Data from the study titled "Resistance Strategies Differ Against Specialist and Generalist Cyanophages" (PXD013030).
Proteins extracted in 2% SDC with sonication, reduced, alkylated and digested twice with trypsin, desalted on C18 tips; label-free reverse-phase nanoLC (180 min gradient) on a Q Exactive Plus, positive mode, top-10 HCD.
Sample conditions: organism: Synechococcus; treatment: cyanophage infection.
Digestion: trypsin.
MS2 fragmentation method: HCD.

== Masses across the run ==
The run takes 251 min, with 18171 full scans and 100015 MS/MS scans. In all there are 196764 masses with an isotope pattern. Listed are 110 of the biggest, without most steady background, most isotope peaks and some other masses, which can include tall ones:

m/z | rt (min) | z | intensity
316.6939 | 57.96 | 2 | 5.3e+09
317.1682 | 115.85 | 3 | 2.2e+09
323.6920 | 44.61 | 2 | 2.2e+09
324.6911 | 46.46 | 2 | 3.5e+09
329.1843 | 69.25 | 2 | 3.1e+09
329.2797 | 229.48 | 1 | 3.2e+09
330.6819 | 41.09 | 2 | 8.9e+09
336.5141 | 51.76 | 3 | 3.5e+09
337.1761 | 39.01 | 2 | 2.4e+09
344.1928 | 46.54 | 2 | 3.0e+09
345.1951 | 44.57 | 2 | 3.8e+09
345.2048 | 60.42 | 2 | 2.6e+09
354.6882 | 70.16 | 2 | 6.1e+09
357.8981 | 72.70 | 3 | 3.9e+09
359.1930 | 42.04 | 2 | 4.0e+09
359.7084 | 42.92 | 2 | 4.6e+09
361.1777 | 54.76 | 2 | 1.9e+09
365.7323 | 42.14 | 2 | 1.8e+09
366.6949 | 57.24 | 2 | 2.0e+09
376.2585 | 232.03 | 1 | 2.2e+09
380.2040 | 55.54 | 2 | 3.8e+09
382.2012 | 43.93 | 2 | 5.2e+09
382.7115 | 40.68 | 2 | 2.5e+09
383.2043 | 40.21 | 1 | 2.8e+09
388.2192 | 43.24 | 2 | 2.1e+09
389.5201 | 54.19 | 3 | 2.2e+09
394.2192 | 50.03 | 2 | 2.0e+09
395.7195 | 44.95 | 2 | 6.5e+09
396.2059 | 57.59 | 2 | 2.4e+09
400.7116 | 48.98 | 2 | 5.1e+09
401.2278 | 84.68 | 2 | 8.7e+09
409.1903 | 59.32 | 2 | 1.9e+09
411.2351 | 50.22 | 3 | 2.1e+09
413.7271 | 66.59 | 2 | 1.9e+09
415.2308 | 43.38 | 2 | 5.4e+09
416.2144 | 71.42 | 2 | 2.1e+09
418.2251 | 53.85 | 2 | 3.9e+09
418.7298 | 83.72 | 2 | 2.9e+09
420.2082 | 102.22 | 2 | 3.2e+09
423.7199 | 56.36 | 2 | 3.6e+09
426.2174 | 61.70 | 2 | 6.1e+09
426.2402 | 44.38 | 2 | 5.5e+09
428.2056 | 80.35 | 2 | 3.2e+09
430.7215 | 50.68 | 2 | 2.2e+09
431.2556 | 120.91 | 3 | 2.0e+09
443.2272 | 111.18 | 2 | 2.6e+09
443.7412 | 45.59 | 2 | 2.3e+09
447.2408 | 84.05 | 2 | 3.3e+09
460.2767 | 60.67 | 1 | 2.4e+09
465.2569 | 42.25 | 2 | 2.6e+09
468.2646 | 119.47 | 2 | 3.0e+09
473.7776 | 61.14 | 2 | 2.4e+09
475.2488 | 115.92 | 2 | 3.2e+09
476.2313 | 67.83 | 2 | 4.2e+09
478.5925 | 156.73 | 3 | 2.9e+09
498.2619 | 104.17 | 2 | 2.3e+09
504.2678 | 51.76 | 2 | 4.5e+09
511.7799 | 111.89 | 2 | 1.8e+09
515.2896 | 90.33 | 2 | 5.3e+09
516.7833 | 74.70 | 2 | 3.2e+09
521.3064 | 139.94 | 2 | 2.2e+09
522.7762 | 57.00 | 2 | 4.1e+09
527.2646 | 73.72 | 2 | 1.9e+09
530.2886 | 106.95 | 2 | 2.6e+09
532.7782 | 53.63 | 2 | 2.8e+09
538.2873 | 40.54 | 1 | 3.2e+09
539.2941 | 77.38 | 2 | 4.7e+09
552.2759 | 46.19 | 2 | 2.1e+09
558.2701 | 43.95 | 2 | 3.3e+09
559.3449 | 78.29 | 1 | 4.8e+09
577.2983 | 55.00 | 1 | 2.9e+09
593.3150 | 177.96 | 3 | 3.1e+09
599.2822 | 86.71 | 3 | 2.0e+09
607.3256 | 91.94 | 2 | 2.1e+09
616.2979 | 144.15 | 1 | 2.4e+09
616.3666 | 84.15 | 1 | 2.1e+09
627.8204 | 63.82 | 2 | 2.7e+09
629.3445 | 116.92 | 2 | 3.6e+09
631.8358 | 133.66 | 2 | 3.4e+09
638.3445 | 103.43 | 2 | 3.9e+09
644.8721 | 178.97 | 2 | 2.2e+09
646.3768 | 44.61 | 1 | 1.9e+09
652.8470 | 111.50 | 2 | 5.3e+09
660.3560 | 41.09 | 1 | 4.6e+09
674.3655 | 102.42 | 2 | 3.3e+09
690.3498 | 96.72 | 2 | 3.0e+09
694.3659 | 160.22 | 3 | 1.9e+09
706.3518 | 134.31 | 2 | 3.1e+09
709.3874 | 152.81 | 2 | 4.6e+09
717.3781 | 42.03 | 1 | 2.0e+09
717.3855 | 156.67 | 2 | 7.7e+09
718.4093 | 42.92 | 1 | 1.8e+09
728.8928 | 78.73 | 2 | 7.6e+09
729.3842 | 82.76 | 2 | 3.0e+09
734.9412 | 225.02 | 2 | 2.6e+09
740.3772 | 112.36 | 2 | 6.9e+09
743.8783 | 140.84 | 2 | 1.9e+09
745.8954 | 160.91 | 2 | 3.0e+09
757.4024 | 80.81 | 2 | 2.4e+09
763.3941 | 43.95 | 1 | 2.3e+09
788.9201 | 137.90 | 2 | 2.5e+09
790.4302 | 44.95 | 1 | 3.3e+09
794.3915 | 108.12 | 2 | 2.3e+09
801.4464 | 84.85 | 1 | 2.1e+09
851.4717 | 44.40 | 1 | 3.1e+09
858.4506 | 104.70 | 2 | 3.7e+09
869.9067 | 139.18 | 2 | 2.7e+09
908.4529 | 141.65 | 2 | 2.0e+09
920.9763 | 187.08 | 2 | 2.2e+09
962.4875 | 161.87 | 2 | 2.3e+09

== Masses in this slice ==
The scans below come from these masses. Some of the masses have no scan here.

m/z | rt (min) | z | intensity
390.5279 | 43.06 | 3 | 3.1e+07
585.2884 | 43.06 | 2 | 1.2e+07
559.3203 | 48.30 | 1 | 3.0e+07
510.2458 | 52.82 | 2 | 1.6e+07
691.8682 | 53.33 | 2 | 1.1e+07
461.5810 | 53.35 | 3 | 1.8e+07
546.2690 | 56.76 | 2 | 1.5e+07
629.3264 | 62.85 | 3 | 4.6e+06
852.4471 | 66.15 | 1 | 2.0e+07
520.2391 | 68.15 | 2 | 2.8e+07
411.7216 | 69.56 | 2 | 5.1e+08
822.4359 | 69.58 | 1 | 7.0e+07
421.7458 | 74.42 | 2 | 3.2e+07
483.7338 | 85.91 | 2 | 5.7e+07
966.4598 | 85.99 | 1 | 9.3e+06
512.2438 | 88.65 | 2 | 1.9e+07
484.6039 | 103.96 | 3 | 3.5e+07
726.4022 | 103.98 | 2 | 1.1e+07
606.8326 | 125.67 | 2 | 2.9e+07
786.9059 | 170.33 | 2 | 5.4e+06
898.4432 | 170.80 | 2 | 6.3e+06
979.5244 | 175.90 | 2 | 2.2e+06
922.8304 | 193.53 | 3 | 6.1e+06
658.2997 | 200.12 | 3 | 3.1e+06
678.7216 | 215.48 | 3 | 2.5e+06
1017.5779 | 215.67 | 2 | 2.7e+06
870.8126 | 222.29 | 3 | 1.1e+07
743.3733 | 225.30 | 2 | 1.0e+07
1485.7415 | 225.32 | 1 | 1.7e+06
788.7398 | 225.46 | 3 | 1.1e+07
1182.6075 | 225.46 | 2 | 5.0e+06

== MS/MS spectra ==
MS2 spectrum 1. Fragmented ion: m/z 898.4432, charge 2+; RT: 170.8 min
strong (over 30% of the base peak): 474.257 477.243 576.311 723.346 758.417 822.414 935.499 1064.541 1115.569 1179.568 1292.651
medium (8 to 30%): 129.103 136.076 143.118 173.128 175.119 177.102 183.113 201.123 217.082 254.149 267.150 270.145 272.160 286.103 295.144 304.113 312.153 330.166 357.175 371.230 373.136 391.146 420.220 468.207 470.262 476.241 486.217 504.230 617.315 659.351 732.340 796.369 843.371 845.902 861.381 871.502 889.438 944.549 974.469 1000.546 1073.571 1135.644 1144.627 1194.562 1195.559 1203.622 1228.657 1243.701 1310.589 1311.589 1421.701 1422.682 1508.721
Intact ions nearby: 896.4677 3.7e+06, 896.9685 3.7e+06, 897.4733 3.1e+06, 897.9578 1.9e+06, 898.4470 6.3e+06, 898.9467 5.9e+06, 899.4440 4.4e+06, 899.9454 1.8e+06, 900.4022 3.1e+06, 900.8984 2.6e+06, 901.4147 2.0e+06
Peptide: LSSSELDEIVM[Oxidation]VGGSTR - firm, 99%
Fragment matches: {"a2": 173.128, "y1": 175.119, "b2-18": 183.113, "b2": 201.123, "internal SE": 217.082, "b3-18": 270.145, "internal SSE-18": 286.103, "internal SSE": 304.113, "internal SEL-18": 312.153, "internal SEL": 330.166, "b4-18": 357.175, "internal SSSE": 391.146, "y4": 420.220, "y5": 477.243, "b5-18": 486.217, "b5": 504.230, "y6": 576.311, "b6": 617.315, "y7-64": 659.351, "y7": 723.346, "b7": 732.340, "y8-64": 758.417, "y8": 822.414, "b8-18": 843.371, "b8": 861.381, "y9-64": 871.502, "precursor-18(2+)": 889.438, "y9": 935.499, "b9": 974.469, "y10-64": 1000.546, "y10": 1064.541, "y11-64": 1115.569, "y11": 1179.568, "y12-64": 1228.657, "y12": 1292.651, "y13": 1421.701, "y14": 1508.721}

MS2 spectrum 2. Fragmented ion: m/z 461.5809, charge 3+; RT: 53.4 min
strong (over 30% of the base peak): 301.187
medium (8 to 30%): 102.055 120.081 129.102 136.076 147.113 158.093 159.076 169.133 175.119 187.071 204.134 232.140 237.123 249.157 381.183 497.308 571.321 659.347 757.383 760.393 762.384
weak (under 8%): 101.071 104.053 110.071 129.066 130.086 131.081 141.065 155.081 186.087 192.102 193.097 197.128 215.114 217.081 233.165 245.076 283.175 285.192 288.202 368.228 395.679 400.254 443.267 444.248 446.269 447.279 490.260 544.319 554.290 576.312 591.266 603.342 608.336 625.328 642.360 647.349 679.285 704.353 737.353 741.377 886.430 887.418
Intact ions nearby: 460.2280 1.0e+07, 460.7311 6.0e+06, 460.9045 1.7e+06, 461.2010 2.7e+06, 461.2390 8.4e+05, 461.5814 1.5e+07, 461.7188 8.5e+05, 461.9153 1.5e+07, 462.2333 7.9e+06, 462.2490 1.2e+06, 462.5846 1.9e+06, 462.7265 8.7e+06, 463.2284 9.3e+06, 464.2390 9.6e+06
Peptide: KGVTGQADEPVPGK - firm, 99%
Fragment matches: {"immonium Q": 101.071, "immonium E": 102.055, "y1-18": 129.102, "y1-17": 130.086, "y1": 147.113, "y2": 204.134, "y5(2+)": 249.157, "y3-18": 283.175, "b3": 285.192, "y3": 301.187, "b4-18": 368.228, "y4": 400.254, "y5": 497.308, "b6-17": 554.290, "b6": 571.321, "y6-18": 608.336, "b7-17": 625.328, "b7": 642.360, "y7": 741.377, "b8": 757.383, "b9": 886.430}

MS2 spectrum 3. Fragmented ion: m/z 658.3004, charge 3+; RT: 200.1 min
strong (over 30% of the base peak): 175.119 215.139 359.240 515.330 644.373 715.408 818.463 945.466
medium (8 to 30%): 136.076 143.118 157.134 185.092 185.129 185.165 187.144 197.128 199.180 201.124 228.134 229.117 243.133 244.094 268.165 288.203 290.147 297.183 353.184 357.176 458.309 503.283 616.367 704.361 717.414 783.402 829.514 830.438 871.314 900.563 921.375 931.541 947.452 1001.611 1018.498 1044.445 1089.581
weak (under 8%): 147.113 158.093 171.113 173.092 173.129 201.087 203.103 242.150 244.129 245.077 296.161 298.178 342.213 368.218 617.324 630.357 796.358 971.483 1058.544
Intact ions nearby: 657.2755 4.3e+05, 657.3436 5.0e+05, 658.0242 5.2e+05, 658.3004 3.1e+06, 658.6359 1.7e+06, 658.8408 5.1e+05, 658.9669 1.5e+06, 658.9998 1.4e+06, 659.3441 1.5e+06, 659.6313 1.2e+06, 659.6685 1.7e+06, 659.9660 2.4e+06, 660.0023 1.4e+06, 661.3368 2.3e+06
Peptide: no peptide assigned
Seems to contain ions of: EDVQSELNEITTLDQLK (3+), giving y1 147.113, b2 245.077, y4 503.283, y5 616.367, y6 717.414, y7 818.463, y8 931.541, b9 1044.445

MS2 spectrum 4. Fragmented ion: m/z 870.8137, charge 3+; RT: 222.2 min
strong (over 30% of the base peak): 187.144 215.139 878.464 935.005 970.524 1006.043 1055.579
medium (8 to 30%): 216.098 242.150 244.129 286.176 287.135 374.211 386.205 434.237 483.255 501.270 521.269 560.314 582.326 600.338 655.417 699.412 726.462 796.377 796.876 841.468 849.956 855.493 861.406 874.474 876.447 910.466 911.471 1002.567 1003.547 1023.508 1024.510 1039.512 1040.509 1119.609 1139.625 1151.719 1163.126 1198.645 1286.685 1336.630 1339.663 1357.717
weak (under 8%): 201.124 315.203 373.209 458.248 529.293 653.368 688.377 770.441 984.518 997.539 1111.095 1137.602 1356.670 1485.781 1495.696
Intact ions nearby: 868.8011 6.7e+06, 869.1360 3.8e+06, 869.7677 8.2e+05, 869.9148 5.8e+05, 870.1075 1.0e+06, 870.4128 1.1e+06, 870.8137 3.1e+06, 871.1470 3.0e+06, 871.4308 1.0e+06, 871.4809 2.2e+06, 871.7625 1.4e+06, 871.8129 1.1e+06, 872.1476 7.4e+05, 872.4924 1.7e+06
Peptide: TLASQVAALGNVQAFHFEAPLNALK - good, 90%
Fragment matches: {"a2": 187.144, "b2": 215.139, "internal SQ": 216.098, "internal VAA": 242.150, "b3": 286.176, "internal ASQ": 287.135, "b4": 373.209, "internal ASQV": 386.205, "b5-18": 483.255, "b5": 501.270, "b6-18": 582.326, "b6": 600.338, "b7-18": 653.368, "y6": 655.417, "y7": 726.462, "y15(2+)": 849.956, "b9": 855.493, "b17(2+)": 878.464, "y17(2+)": 935.005, "y18(2+)": 970.524, "y19-17(2+)": 997.539, "y9": 1002.567, "y19(2+)": 1006.043, "y20(2+)": 1055.579, "y21-17(2+)": 1111.095, "y21(2+)": 1119.609, "y10": 1139.625, "y22(2+)": 1163.126, "y23(2+)": 1198.645, "y11": 1286.685, "y12": 1357.717, "y13": 1485.781}

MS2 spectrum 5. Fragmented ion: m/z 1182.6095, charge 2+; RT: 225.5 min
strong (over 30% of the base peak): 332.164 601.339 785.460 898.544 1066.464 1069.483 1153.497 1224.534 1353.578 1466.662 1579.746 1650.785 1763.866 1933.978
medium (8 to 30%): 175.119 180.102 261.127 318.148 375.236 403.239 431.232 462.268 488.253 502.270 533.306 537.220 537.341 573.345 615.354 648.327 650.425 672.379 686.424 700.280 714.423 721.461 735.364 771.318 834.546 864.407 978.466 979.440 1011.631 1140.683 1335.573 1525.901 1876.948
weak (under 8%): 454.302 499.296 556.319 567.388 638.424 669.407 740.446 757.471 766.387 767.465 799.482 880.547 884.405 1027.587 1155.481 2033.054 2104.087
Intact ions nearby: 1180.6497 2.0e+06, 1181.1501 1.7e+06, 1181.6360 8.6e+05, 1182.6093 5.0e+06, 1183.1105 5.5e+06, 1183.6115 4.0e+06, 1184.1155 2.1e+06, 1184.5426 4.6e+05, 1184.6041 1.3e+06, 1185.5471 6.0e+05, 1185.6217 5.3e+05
Peptide: LM[Oxidation]AVGLLALLEASSDESDASSLR - good, 90%
Fragment matches: {"y1": 175.119, "b2": 261.127, "internal M[Oxidation]AV": 318.148, "b3": 332.164, "y3": 375.236, "a4": 403.239, "b4": 431.232, "y4": 462.268, "b5": 488.253, "y5": 533.306, "b6-64": 537.341, "a6": 573.345, "b6": 601.339, "y6": 648.327, "b7-64": 650.425, "a7": 686.424, "b7": 714.423, "b8-64": 721.461, "y7": 735.364, "b8": 785.460, "b9-64": 834.546, "y8": 864.407, "b9": 898.544, "y9": 979.440, "b10": 1011.631, "y10": 1066.464, "b11": 1140.683, "y11": 1153.497, "y12": 1224.534, "y13-18": 1335.573, "y13": 1353.578, "y14": 1466.662, "y15": 1579.746, "y16": 1650.785, "y17": 1763.866, "y18": 1876.948, "y19": 1933.978, "y20": 2033.054, "y21": 2104.087}

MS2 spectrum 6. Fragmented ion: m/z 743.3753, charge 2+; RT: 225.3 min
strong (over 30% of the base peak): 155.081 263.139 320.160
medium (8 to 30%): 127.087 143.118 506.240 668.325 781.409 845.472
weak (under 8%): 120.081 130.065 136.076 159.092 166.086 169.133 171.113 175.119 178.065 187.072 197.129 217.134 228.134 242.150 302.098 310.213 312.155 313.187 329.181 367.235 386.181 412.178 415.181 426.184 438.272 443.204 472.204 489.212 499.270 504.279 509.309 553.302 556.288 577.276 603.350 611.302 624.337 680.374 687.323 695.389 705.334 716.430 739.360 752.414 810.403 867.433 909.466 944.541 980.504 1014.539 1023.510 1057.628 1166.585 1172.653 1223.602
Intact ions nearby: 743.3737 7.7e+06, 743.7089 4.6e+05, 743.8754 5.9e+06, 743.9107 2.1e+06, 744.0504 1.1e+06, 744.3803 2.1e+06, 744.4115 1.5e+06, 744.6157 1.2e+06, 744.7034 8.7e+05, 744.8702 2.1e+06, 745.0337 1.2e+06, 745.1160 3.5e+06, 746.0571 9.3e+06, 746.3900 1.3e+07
Peptide: GIGEDPVLQAWGPF - firm, 99%
Fragment matches: {"immonium F": 120.081, "internal GP-28": 127.087, "a2": 143.118, "internal GP": 155.081, "immonium W": 159.092, "y1": 166.086, "internal PV-28": 169.133, "b2": 171.113, "internal GE": 187.072, "internal PV": 197.129, "b3": 228.134, "internal LQ": 242.150, "y2": 263.139, "internal GED": 302.098, "internal PVL": 310.213, "internal DPV": 312.155, "internal LQA": 313.187, "y3": 320.160, "internal QAW": 386.181, "internal IGED": 415.181, "internal PVLQ": 438.272, "internal QAWG": 443.204, "b5": 472.204, "internal LQAW": 499.270, "y4": 506.240, "internal PVLQA": 509.309, "y5": 577.276, "b7": 668.325, "internal PVLQAW": 695.389, "y6": 705.334, "b8": 781.409, "b9": 909.466, "b10": 980.504, "y9": 1014.539, "b11": 1166.585, "b12": 1223.602}

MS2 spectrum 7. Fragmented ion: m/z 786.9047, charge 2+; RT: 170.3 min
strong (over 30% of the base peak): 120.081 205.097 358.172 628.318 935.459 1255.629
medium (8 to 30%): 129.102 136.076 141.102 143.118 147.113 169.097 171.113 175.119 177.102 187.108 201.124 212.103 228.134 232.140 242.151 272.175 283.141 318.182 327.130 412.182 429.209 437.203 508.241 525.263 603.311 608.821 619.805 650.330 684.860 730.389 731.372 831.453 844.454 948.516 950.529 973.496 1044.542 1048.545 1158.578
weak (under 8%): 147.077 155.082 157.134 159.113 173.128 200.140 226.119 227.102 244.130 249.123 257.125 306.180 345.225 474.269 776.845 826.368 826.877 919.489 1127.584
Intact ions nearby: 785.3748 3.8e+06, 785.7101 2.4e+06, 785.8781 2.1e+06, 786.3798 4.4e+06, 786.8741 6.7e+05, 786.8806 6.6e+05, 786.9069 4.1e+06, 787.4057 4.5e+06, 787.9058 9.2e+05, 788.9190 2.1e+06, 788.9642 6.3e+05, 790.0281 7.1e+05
Peptide: GFLPNAELQEELGR - firm, 99%
Fragment matches: {"immonium F": 120.081, "internal LG-28": 143.118, "internal LG": 171.113, "y1": 175.119, "a2": 177.102, "b2": 205.097, "internal PN": 212.103, "y2": 232.140, "internal LQ": 242.151, "internal PNA": 283.141, "b3": 318.182, "y3": 345.225, "internal PNAE": 412.182, "y4": 474.269, "y5": 603.311, "y11-17(2+)": 619.805, "y11(2+)": 628.318, "y12(2+)": 684.860, "y6": 731.372, "y7": 844.454, "y8": 973.496, "y9": 1044.542, "y10": 1158.578, "y11": 1255.629}

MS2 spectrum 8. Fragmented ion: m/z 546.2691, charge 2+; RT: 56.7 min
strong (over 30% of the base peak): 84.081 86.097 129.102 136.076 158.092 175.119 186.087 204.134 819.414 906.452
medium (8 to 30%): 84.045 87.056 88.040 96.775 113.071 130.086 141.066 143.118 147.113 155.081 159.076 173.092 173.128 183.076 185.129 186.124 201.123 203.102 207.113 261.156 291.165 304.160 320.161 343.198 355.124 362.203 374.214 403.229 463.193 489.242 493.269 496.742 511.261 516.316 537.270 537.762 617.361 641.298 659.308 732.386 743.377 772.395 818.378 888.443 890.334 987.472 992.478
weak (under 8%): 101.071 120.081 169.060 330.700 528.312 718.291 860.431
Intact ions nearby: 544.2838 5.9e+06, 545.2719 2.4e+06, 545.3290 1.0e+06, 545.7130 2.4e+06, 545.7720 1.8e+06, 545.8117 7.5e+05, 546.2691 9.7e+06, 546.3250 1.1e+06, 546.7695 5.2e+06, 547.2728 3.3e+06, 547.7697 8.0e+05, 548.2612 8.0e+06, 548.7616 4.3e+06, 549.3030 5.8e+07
Peptide: NASSDTIVER - firm, 99%
Fragment matches: {"immonium E-18": 84.045, "immonium L/I": 86.097, "a1": 87.056, "immonium D": 88.040, "internal AS-18": 141.066, "a2": 158.092, "internal AS": 159.076, "b2-17": 169.060, "y1": 175.119, "b2": 186.087, "y2": 304.160, "y3": 403.229, "y9(2+)": 489.242, "y4": 516.316, "precursor-18(2+)": 537.270, "precursor-17(2+)": 537.762, "y5": 617.361, "y6": 732.386, "y7": 819.414, "y8-18": 888.443, "y8": 906.452}

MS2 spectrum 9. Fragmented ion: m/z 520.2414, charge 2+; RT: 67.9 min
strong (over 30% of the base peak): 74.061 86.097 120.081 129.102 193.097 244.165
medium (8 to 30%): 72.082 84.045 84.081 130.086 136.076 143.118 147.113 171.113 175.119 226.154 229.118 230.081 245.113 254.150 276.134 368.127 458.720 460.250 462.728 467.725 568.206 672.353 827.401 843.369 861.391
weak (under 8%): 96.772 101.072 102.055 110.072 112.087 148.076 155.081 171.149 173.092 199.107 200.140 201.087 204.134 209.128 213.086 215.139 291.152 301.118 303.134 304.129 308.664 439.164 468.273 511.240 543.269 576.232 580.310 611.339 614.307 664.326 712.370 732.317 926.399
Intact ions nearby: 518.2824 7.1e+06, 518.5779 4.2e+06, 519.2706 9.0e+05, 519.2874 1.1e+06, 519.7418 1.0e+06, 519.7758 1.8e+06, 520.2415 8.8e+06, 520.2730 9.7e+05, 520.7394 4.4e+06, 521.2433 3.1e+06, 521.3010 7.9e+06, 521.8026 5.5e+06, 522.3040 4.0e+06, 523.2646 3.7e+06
Peptide: [Carbamidomethyl]-YM[Oxidation]AEIDPK - good, 90%
Fragment matches: {"immonium E-18": 84.045, "immonium K-17": 84.081, "immonium L/I": 86.097, "immonium E": 102.055, "y1-18": 129.102, "y1-17": 130.086, "immonium Y": 136.076, "y1": 147.113, "a1": 193.097, "y2-18": 226.154, "y2": 244.165, "b2-64": 304.129, "b2": 368.127, "b3": 439.164, "precursor-18(2+)": 511.240, "b4": 568.206, "y6": 672.353, "b6-64": 732.317}

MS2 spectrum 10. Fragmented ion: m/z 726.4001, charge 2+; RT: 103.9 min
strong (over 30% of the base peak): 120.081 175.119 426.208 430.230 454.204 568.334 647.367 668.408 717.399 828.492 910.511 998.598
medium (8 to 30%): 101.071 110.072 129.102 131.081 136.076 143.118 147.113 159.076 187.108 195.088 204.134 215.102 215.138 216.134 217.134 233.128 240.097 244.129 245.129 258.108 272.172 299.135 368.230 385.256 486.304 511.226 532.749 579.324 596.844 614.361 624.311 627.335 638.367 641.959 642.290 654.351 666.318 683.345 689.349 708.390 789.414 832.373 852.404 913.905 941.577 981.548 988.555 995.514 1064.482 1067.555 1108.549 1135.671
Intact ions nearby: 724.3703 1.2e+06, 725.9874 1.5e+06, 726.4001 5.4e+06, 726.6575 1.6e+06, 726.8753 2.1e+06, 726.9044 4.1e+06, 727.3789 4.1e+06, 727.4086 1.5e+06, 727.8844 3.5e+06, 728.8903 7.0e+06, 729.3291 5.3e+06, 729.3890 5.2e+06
Peptide: SATGHGLTLQTPIR - firm, 99%
Fragment matches: {"immonium Q": 101.071, "immonium H": 110.072, "a2": 131.081, "b2": 159.076, "y1": 175.119, "internal GH": 195.088, "internal LT": 215.138, "b4-18": 299.135, "y3-17": 368.230, "y3": 385.256, "a5": 426.208, "b5": 454.204, "y4": 486.304, "b6": 511.226, "y10(2+)": 568.334, "y11(2+)": 596.844, "y5": 614.361, "b7": 624.311, "y12-18(2+)": 638.367, "y12(2+)": 647.367, "precursor-18(2+)": 717.399, "y7": 828.492, "y8": 941.577, "y9": 998.598, "b11": 1067.555}

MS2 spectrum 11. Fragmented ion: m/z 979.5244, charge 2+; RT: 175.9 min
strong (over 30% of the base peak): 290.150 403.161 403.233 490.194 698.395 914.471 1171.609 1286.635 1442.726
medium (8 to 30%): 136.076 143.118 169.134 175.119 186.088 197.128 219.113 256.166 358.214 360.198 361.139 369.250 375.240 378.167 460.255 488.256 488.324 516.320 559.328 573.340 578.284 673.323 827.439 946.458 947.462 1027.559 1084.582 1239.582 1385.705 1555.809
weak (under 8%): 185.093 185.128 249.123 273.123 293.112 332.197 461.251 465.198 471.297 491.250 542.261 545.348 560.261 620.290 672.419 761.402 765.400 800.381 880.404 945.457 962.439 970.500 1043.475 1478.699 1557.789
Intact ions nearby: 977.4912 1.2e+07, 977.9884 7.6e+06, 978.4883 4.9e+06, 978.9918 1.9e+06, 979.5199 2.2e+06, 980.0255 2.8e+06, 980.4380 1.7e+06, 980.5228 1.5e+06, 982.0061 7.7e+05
Peptide: FAALLGVDSGLSEPIQGQR - firm, 99%
Fragment matches: {"y1": 175.119, "internal AL": 185.128, "internal QG": 186.088, "b2": 219.113, "internal AAL": 256.166, "b3": 290.150, "y3": 360.198, "internal AALL": 369.250, "a4": 375.240, "b4": 403.233, "y4": 488.256, "a5": 488.324, "b5": 516.320, "a6": 545.348, "b6": 573.340, "y6": 698.395, "y7": 827.439, "y8": 914.471, "y9": 1027.559, "y10": 1084.582, "y11": 1171.609, "y12": 1286.635, "y13": 1385.705, "y14": 1442.726, "y15": 1555.809}

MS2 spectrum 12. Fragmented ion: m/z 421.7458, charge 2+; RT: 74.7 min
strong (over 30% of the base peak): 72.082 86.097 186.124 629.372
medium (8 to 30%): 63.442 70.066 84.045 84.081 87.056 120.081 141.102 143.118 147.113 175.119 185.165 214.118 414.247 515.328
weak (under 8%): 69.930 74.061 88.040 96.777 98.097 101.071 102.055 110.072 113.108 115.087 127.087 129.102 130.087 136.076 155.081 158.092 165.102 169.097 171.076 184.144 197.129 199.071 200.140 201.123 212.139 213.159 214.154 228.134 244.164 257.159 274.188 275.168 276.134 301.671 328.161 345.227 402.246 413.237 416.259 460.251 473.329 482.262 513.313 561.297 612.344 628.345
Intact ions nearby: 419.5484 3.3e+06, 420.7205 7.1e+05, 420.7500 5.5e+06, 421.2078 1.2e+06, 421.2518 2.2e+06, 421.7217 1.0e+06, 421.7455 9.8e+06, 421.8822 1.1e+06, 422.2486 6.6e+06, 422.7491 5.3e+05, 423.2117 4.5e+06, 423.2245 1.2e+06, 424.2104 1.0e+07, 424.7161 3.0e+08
Peptide: [Carbamidomethyl]-GVNLQVR - tentative, 60%
Fragment matches: {"immonium V": 72.082, "immonium Q-17": 84.045, "immonium L/I": 86.097, "a1": 87.056, "immonium Q": 101.071, "y1-17": 158.092, "y1": 175.119, "a2": 186.124, "internal NL-28": 200.140, "b2": 214.118, "internal NL": 228.134, "y2-17": 257.159, "y2": 274.188, "b3": 328.161, "y3": 402.246, "y4": 515.328, "y5-17": 612.344, "y5": 629.372}

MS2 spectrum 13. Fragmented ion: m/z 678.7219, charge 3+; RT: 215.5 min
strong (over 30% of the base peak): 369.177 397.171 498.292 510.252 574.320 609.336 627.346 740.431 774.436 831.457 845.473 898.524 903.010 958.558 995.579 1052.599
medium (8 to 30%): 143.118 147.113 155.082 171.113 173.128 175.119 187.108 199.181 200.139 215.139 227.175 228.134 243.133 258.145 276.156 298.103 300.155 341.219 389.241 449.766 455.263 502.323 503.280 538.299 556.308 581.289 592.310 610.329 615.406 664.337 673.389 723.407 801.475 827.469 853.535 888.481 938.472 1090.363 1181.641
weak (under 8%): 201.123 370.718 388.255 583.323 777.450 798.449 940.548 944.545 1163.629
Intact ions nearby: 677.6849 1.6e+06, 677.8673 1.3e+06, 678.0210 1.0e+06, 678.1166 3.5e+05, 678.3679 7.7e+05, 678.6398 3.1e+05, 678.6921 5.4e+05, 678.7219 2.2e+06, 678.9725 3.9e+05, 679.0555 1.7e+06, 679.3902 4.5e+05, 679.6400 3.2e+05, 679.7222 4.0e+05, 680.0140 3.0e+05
Peptide: [Carbamidomethyl]-IGLNTALLEGPPGELLIEK - good, 85%
Fragment matches: {"a1": 143.118, "y1": 147.113, "internal GP": 155.082, "b1": 171.113, "internal LL-28": 199.181, "a2": 200.139, "internal LE-28": 215.139, "internal LL": 227.175, "b2": 228.134, "internal LE": 243.133, "y2-18": 258.145, "y2": 276.156, "internal LEG": 300.155, "b3": 341.219, "y3": 389.241, "y8(2+)": 449.766, "b4": 455.263, "y9(2+)": 498.292, "y4": 502.323, "b5-18": 538.299, "b5": 556.308, "b6-18": 609.336, "y5": 615.406, "b6": 627.346, "b7-17": 723.407, "b7": 740.431, "y7": 801.475, "y8": 898.524, "y9": 995.579, "y10": 1052.599, "y11-18": 1163.629, "y11": 1181.641}

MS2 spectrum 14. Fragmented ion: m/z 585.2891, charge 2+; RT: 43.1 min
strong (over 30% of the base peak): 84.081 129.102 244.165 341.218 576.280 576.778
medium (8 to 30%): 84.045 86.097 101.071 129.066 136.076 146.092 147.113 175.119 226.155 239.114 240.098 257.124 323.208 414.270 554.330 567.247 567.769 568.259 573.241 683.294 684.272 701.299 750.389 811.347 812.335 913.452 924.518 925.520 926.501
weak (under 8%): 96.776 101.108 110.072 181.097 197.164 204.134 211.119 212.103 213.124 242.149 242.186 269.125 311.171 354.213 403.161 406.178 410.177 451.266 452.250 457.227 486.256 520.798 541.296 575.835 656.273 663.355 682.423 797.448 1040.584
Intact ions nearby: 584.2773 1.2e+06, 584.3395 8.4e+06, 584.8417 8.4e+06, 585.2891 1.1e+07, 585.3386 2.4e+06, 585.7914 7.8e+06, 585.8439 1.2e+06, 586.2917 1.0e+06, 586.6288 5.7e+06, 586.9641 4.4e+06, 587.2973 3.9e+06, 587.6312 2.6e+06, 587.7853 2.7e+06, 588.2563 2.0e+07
Peptide: QQYSGHQPPK - firm, 99%
Fragment matches: {"immonium Q-17": 84.045, "immonium K-17": 84.081, "a1": 101.071, "immonium K": 101.108, "immonium H": 110.072, "y1-18": 129.102, "immonium Y": 136.076, "y1": 147.113, "y2-18": 226.155, "b2-18": 239.114, "b2-17": 240.098, "y2": 244.165, "b2": 257.124, "y3-18": 323.208, "y3": 341.218, "b3-17": 403.161, "b7-18(2+)": 406.178, "internal SGHQ": 410.177, "y4-18": 451.266, "y4-17": 452.250, "y8(2+)": 457.227, "precursor-18(2+)": 576.280, "precursor-17(2+)": 576.778, "y6": 663.355, "b6-18": 683.294, "b6-17": 684.272, "b6": 701.299, "y7": 750.389, "b7-18": 811.347, "b7-17": 812.335, "y8": 913.452}

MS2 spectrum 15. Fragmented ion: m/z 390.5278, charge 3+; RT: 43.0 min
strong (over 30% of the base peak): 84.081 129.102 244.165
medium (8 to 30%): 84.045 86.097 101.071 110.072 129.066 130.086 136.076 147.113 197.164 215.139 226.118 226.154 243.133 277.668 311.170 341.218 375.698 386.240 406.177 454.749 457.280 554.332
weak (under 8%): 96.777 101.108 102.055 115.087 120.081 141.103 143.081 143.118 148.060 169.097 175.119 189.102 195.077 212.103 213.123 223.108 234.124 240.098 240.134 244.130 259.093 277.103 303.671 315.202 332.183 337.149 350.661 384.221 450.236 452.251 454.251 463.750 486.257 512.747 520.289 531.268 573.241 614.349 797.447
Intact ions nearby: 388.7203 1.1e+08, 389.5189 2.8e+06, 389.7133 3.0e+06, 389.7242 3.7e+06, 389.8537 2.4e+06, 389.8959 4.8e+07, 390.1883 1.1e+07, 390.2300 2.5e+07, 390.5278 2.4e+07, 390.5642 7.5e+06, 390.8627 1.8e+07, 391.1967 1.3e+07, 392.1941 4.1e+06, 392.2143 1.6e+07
Same neutral mass as scan 14, at another charge and at about the same time. Recurring here: that scan's y1, y2 and y3.
Peptide: QQYSGHQPPK - firm, 99%
Fragment matches: {"immonium Q-17": 84.045, "immonium K-17": 84.081, "a1": 101.071, "immonium K": 101.108, "immonium H": 110.072, "y1-18": 129.102, "y1-17": 130.086, "immonium Y": 136.076, "y1": 147.113, "y2-18": 226.154, "b2-17": 240.098, "y2": 244.165, "y5(2+)": 303.671, "y6(2+)": 332.183, "y3": 341.218, "y7(2+)": 375.698, "b7-18(2+)": 406.177, "y4-17": 452.251, "y9-17(2+)": 512.747}

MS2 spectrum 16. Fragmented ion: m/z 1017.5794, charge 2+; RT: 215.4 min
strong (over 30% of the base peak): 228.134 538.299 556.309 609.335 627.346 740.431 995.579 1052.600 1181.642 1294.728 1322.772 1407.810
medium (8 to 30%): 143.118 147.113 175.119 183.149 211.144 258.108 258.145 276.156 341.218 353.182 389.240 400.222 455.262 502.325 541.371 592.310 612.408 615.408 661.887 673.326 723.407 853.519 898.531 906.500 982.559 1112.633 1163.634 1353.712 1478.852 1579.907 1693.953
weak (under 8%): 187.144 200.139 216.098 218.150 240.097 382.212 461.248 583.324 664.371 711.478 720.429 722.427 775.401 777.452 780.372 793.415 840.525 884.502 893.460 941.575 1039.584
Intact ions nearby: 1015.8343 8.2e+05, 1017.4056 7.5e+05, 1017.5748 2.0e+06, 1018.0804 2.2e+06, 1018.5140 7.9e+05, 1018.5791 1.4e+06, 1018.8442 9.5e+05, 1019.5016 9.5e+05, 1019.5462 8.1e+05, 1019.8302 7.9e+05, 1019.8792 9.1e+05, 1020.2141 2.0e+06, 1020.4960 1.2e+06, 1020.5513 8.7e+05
Same neutral mass as scan 13, at another charge and at about the same time. The peaks in common include that scan's y2, y3, y4, y5, y8, y9, y10 and y11.
Peptide: [Carbamidomethyl]-IGLNTALLEGPPGELLIEK - fair, 65%
Fragment matches: {"a1": 143.118, "y1": 147.113, "a2": 200.139, "internal NT": 216.098, "b2": 228.134, "y2-18": 258.145, "y2": 276.156, "b3": 341.218, "y3": 389.240, "internal LNTA": 400.222, "b4": 455.262, "y4": 502.325, "b5-18": 538.299, "b5": 556.309, "b6-18": 609.335, "y5": 615.408, "b6": 627.346, "b7-18": 722.427, "b7-17": 723.407, "b7": 740.431, "b8": 853.519, "y8": 898.531, "b9": 982.559, "y9": 995.579, "b10": 1039.584, "y10": 1052.600, "y11-18": 1163.634, "y11": 1181.642, "y12": 1294.728, "y13": 1407.810, "y14": 1478.852, "y15": 1579.907, "y16": 1693.953}

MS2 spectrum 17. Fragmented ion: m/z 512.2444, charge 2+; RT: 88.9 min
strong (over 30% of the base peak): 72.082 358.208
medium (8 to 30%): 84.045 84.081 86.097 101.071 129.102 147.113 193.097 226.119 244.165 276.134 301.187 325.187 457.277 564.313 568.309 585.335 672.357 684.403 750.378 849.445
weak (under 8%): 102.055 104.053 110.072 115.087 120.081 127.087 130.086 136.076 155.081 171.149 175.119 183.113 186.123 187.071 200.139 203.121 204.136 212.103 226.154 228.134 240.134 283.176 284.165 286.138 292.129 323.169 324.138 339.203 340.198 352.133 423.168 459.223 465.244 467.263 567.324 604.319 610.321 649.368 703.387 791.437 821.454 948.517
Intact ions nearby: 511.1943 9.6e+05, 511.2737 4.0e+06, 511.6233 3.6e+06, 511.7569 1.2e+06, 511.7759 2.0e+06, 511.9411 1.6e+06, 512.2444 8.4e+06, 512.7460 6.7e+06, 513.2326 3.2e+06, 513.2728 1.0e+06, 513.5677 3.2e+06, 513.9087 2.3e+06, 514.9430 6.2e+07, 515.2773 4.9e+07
Peptide: [Carbamidomethyl]-YMAEIDPK - speculative, 30%
Fragment matches: {"immonium E-18": 84.045, "immonium K-17": 84.081, "immonium L/I": 86.097, "immonium E": 102.055, "immonium M": 104.053, "y1-18": 129.102, "y1-17": 130.086, "immonium Y": 136.076, "y1": 147.113, "a1": 193.097, "y2-18": 226.154, "y2": 244.165, "a2": 324.138, "b2": 352.133, "b3": 423.168, "y6": 672.357}

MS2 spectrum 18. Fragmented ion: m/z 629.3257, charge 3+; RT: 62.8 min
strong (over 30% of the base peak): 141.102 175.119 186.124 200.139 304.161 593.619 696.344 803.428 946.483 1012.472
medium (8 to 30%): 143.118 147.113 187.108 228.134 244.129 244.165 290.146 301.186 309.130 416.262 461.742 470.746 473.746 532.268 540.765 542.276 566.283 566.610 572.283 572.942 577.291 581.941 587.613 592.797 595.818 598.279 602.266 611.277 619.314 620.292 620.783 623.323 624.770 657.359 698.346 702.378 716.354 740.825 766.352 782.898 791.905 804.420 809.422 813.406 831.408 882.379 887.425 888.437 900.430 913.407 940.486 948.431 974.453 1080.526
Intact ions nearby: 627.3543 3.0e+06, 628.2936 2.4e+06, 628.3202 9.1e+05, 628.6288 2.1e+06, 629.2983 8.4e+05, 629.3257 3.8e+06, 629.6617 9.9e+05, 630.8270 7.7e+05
Peptide: QRPQADIHHTAVIDER - firm, 99%
Fragment matches: {"y1": 175.119, "y2": 304.161, "y8-18(2+)": 461.742, "y8(2+)": 470.746, "b8(2+)": 473.746, "y4": 532.268, "b9(2+)": 542.276, "b10(2+)": 592.797, "y10(2+)": 595.818, "b11-18(2+)": 619.314, "precursor-18(3+)": 623.323, "b6": 696.344, "y6": 702.378, "b14-18(2+)": 782.898, "b14(2+)": 791.905, "y7": 803.428, "b7": 809.422, "y8": 940.486, "b8": 946.483}

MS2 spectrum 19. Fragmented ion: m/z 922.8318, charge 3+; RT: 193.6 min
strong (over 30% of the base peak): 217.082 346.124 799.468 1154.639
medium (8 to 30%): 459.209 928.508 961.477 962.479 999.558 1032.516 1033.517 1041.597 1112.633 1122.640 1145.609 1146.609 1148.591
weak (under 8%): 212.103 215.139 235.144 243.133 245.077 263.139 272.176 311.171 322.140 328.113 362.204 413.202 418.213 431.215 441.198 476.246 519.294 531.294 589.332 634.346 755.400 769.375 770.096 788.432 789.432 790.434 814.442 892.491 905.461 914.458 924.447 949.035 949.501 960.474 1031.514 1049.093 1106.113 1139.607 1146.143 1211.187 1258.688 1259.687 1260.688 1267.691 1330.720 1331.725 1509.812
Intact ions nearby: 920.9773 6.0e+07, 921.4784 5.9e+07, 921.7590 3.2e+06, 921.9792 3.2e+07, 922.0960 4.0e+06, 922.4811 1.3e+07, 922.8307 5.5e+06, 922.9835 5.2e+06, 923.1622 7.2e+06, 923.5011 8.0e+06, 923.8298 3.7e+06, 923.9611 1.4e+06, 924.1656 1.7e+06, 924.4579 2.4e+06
Peptide: TDELPNVTLRPGM[Oxidation]TLAIEPILNAGSK - firm, 99%
Fragment matches: {"internal PN": 212.103, "internal TL": 215.139, "b2": 217.082, "internal EL": 243.133, "internal DE": 245.077, "internal PNV": 311.171, "b3-18": 328.113, "b3": 346.124, "y4": 362.204, "a4": 431.215, "b4-18": 441.198, "b4": 459.209, "y5": 476.246, "y6": 589.332, "b7": 769.375, "y8": 799.468, "y16(2+)": 814.442, "y17(2+)": 892.491, "y9": 928.508, "y18(2+)": 949.035, "y19(2+)": 999.558, "y10": 1041.597, "y20(2+)": 1049.093, "y21(2+)": 1106.113, "y11": 1112.633, "y22-64(2+)": 1122.640, "b10": 1139.607, "y22(2+)": 1154.639, "y23(2+)": 1211.187}

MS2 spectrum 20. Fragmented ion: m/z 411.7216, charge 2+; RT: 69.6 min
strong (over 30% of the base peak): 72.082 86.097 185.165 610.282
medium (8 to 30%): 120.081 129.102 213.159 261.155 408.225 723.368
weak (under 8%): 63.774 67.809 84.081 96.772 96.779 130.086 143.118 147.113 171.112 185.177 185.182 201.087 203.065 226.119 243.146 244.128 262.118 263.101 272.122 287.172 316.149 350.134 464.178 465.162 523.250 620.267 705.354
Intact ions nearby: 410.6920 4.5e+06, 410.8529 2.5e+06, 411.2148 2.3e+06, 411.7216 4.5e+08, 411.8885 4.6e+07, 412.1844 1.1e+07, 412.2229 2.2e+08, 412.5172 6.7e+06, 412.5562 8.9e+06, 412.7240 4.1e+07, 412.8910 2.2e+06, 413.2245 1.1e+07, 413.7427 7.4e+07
Peptide: VLSDFNK - firm, 99%
Fragment matches: {"immonium V": 72.082, "immonium K-17": 84.081, "immonium L/I": 86.097, "immonium F": 120.081, "y1-18": 129.102, "y1-17": 130.086, "y1": 147.113, "a2": 185.165, "internal SD": 203.065, "b2": 213.159, "y2-18": 243.146, "y2-17": 244.128, "y2": 261.155, "internal FN": 262.118, "internal DF": 263.101, "internal LSD": 316.149, "internal SDF": 350.134, "y3": 408.225, "internal SDFN": 464.178, "y4": 523.250, "y5": 610.282, "y6-18": 705.354, "y6": 723.368}

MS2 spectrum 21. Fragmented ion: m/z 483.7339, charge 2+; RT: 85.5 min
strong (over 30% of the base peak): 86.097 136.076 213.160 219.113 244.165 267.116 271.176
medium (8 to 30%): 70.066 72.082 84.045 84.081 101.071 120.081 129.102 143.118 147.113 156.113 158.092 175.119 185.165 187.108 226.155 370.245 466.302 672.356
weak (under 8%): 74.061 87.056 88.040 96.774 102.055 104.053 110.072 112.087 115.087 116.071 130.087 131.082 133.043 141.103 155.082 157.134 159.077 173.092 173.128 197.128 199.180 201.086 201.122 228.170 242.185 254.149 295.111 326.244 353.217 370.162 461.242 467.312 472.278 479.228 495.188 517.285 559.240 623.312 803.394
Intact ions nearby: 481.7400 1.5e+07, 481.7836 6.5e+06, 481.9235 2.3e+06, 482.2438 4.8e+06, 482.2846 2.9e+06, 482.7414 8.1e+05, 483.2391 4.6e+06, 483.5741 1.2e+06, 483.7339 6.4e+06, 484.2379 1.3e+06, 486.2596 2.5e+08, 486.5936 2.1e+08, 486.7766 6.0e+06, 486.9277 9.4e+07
Compared with scan 9, this peptide measures about 73.01 Da lighter. Recurring here: that scan's y1, y2 and y6. Shifted by that mass: scan 9's b2 to 295.111, b4 to 495.188.
Peptide: YMAEIDPK - firm, 99%
Fragment matches: {"immonium P": 70.066, "immonium E-18": 84.045, "immonium K-17": 84.081, "immonium L/I": 86.097, "immonium D": 88.040, "immonium E": 102.055, "immonium M": 104.053, "y1-18": 129.102, "y1-17": 130.087, "immonium Y": 136.076, "y1": 147.113, "y2-18": 226.155, "y2": 244.165, "a2": 267.116, "b2": 295.111, "y4": 472.278, "b4": 495.188, "y6": 672.356, "y7": 803.394}

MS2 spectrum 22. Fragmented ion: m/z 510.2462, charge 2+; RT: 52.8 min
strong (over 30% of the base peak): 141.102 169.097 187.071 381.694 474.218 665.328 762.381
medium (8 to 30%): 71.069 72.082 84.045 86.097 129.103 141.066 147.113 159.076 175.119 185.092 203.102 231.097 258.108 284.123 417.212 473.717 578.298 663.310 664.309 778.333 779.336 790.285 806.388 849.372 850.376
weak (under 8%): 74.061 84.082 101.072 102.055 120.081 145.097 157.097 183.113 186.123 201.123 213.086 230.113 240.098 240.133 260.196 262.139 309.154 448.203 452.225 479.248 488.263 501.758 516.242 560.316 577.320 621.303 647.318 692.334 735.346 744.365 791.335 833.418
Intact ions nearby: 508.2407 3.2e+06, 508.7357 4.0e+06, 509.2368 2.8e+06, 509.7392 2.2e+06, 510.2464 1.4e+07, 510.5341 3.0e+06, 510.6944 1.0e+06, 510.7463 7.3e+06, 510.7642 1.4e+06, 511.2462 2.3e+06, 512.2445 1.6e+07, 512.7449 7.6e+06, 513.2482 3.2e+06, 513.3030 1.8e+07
Peptide: ADAPSGTC[Carbamidomethyl]IK - firm, 99%
Fragment matches: {"immonium T": 74.061, "immonium K-17": 84.082, "immonium L/I": 86.097, "y1-18": 129.103, "internal AP-28": 141.102, "y1": 147.113, "internal PS-28": 157.097, "a2": 159.076, "internal AP": 169.097, "internal PS": 185.092, "b2": 187.071, "a3": 230.113, "b3-18": 240.098, "b3": 258.108, "y2": 260.196, "internal DAP": 284.123, "y7(2+)": 381.694, "y8(2+)": 417.212, "y5": 578.298, "y6-18": 647.318, "y6": 665.328, "y7-18": 744.365, "y7": 762.381, "y8": 833.418}

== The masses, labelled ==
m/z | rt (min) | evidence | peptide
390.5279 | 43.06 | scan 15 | QQYSGHQPPK
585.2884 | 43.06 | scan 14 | QQYSGHQPPK
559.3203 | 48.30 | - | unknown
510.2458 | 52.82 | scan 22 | ADAPSGTC[Carbamidomethyl]IK
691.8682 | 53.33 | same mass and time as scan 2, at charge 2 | KGVTGQADEPVPGK
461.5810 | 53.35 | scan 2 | KGVTGQADEPVPGK
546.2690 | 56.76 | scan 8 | NASSDTIVER
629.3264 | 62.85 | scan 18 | QRPQADIHHTAVIDER
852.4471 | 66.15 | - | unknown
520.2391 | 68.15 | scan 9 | [Carbamidomethyl]-YM[Oxidation]AEIDPK
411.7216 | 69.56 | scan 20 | VLSDFNK
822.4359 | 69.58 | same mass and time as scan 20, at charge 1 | VLSDFNK
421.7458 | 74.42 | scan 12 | [Carbamidomethyl]-GVNLQVR (uncertain)
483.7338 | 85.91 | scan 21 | YMAEIDPK
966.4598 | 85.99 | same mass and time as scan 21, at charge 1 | YMAEIDPK
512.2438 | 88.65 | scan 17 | [Carbamidomethyl]-YMAEIDPK (only a guess)
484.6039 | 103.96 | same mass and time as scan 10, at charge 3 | SATGHGLTLQTPIR
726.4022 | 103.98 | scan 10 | SATGHGLTLQTPIR
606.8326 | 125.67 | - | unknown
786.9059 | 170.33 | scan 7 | GFLPNAELQEELGR
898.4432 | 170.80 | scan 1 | LSSSELDEIVM[Oxidation]VGGSTR
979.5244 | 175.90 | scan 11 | FAALLGVDSGLSEPIQGQR
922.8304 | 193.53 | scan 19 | TDELPNVTLRPGM[Oxidation]TLAIEPILNAGSK
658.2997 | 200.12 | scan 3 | unknown
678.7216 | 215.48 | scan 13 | [Carbamidomethyl]-IGLNTALLEGPPGELLIEK
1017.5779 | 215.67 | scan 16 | [Carbamidomethyl]-IGLNTALLEGPPGELLIEK (uncertain)
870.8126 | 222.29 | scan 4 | TLASQVAALGNVQAFHFEAPLNALK
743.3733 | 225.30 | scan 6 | GIGEDPVLQAWGPF
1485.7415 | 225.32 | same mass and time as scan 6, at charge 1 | GIGEDPVLQAWGPF
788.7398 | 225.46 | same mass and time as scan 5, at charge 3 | LM[Oxidation]AVGLLALLEASSDESDASSLR
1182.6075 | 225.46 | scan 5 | LM[Oxidation]AVGLLALLEASSDESDASSLR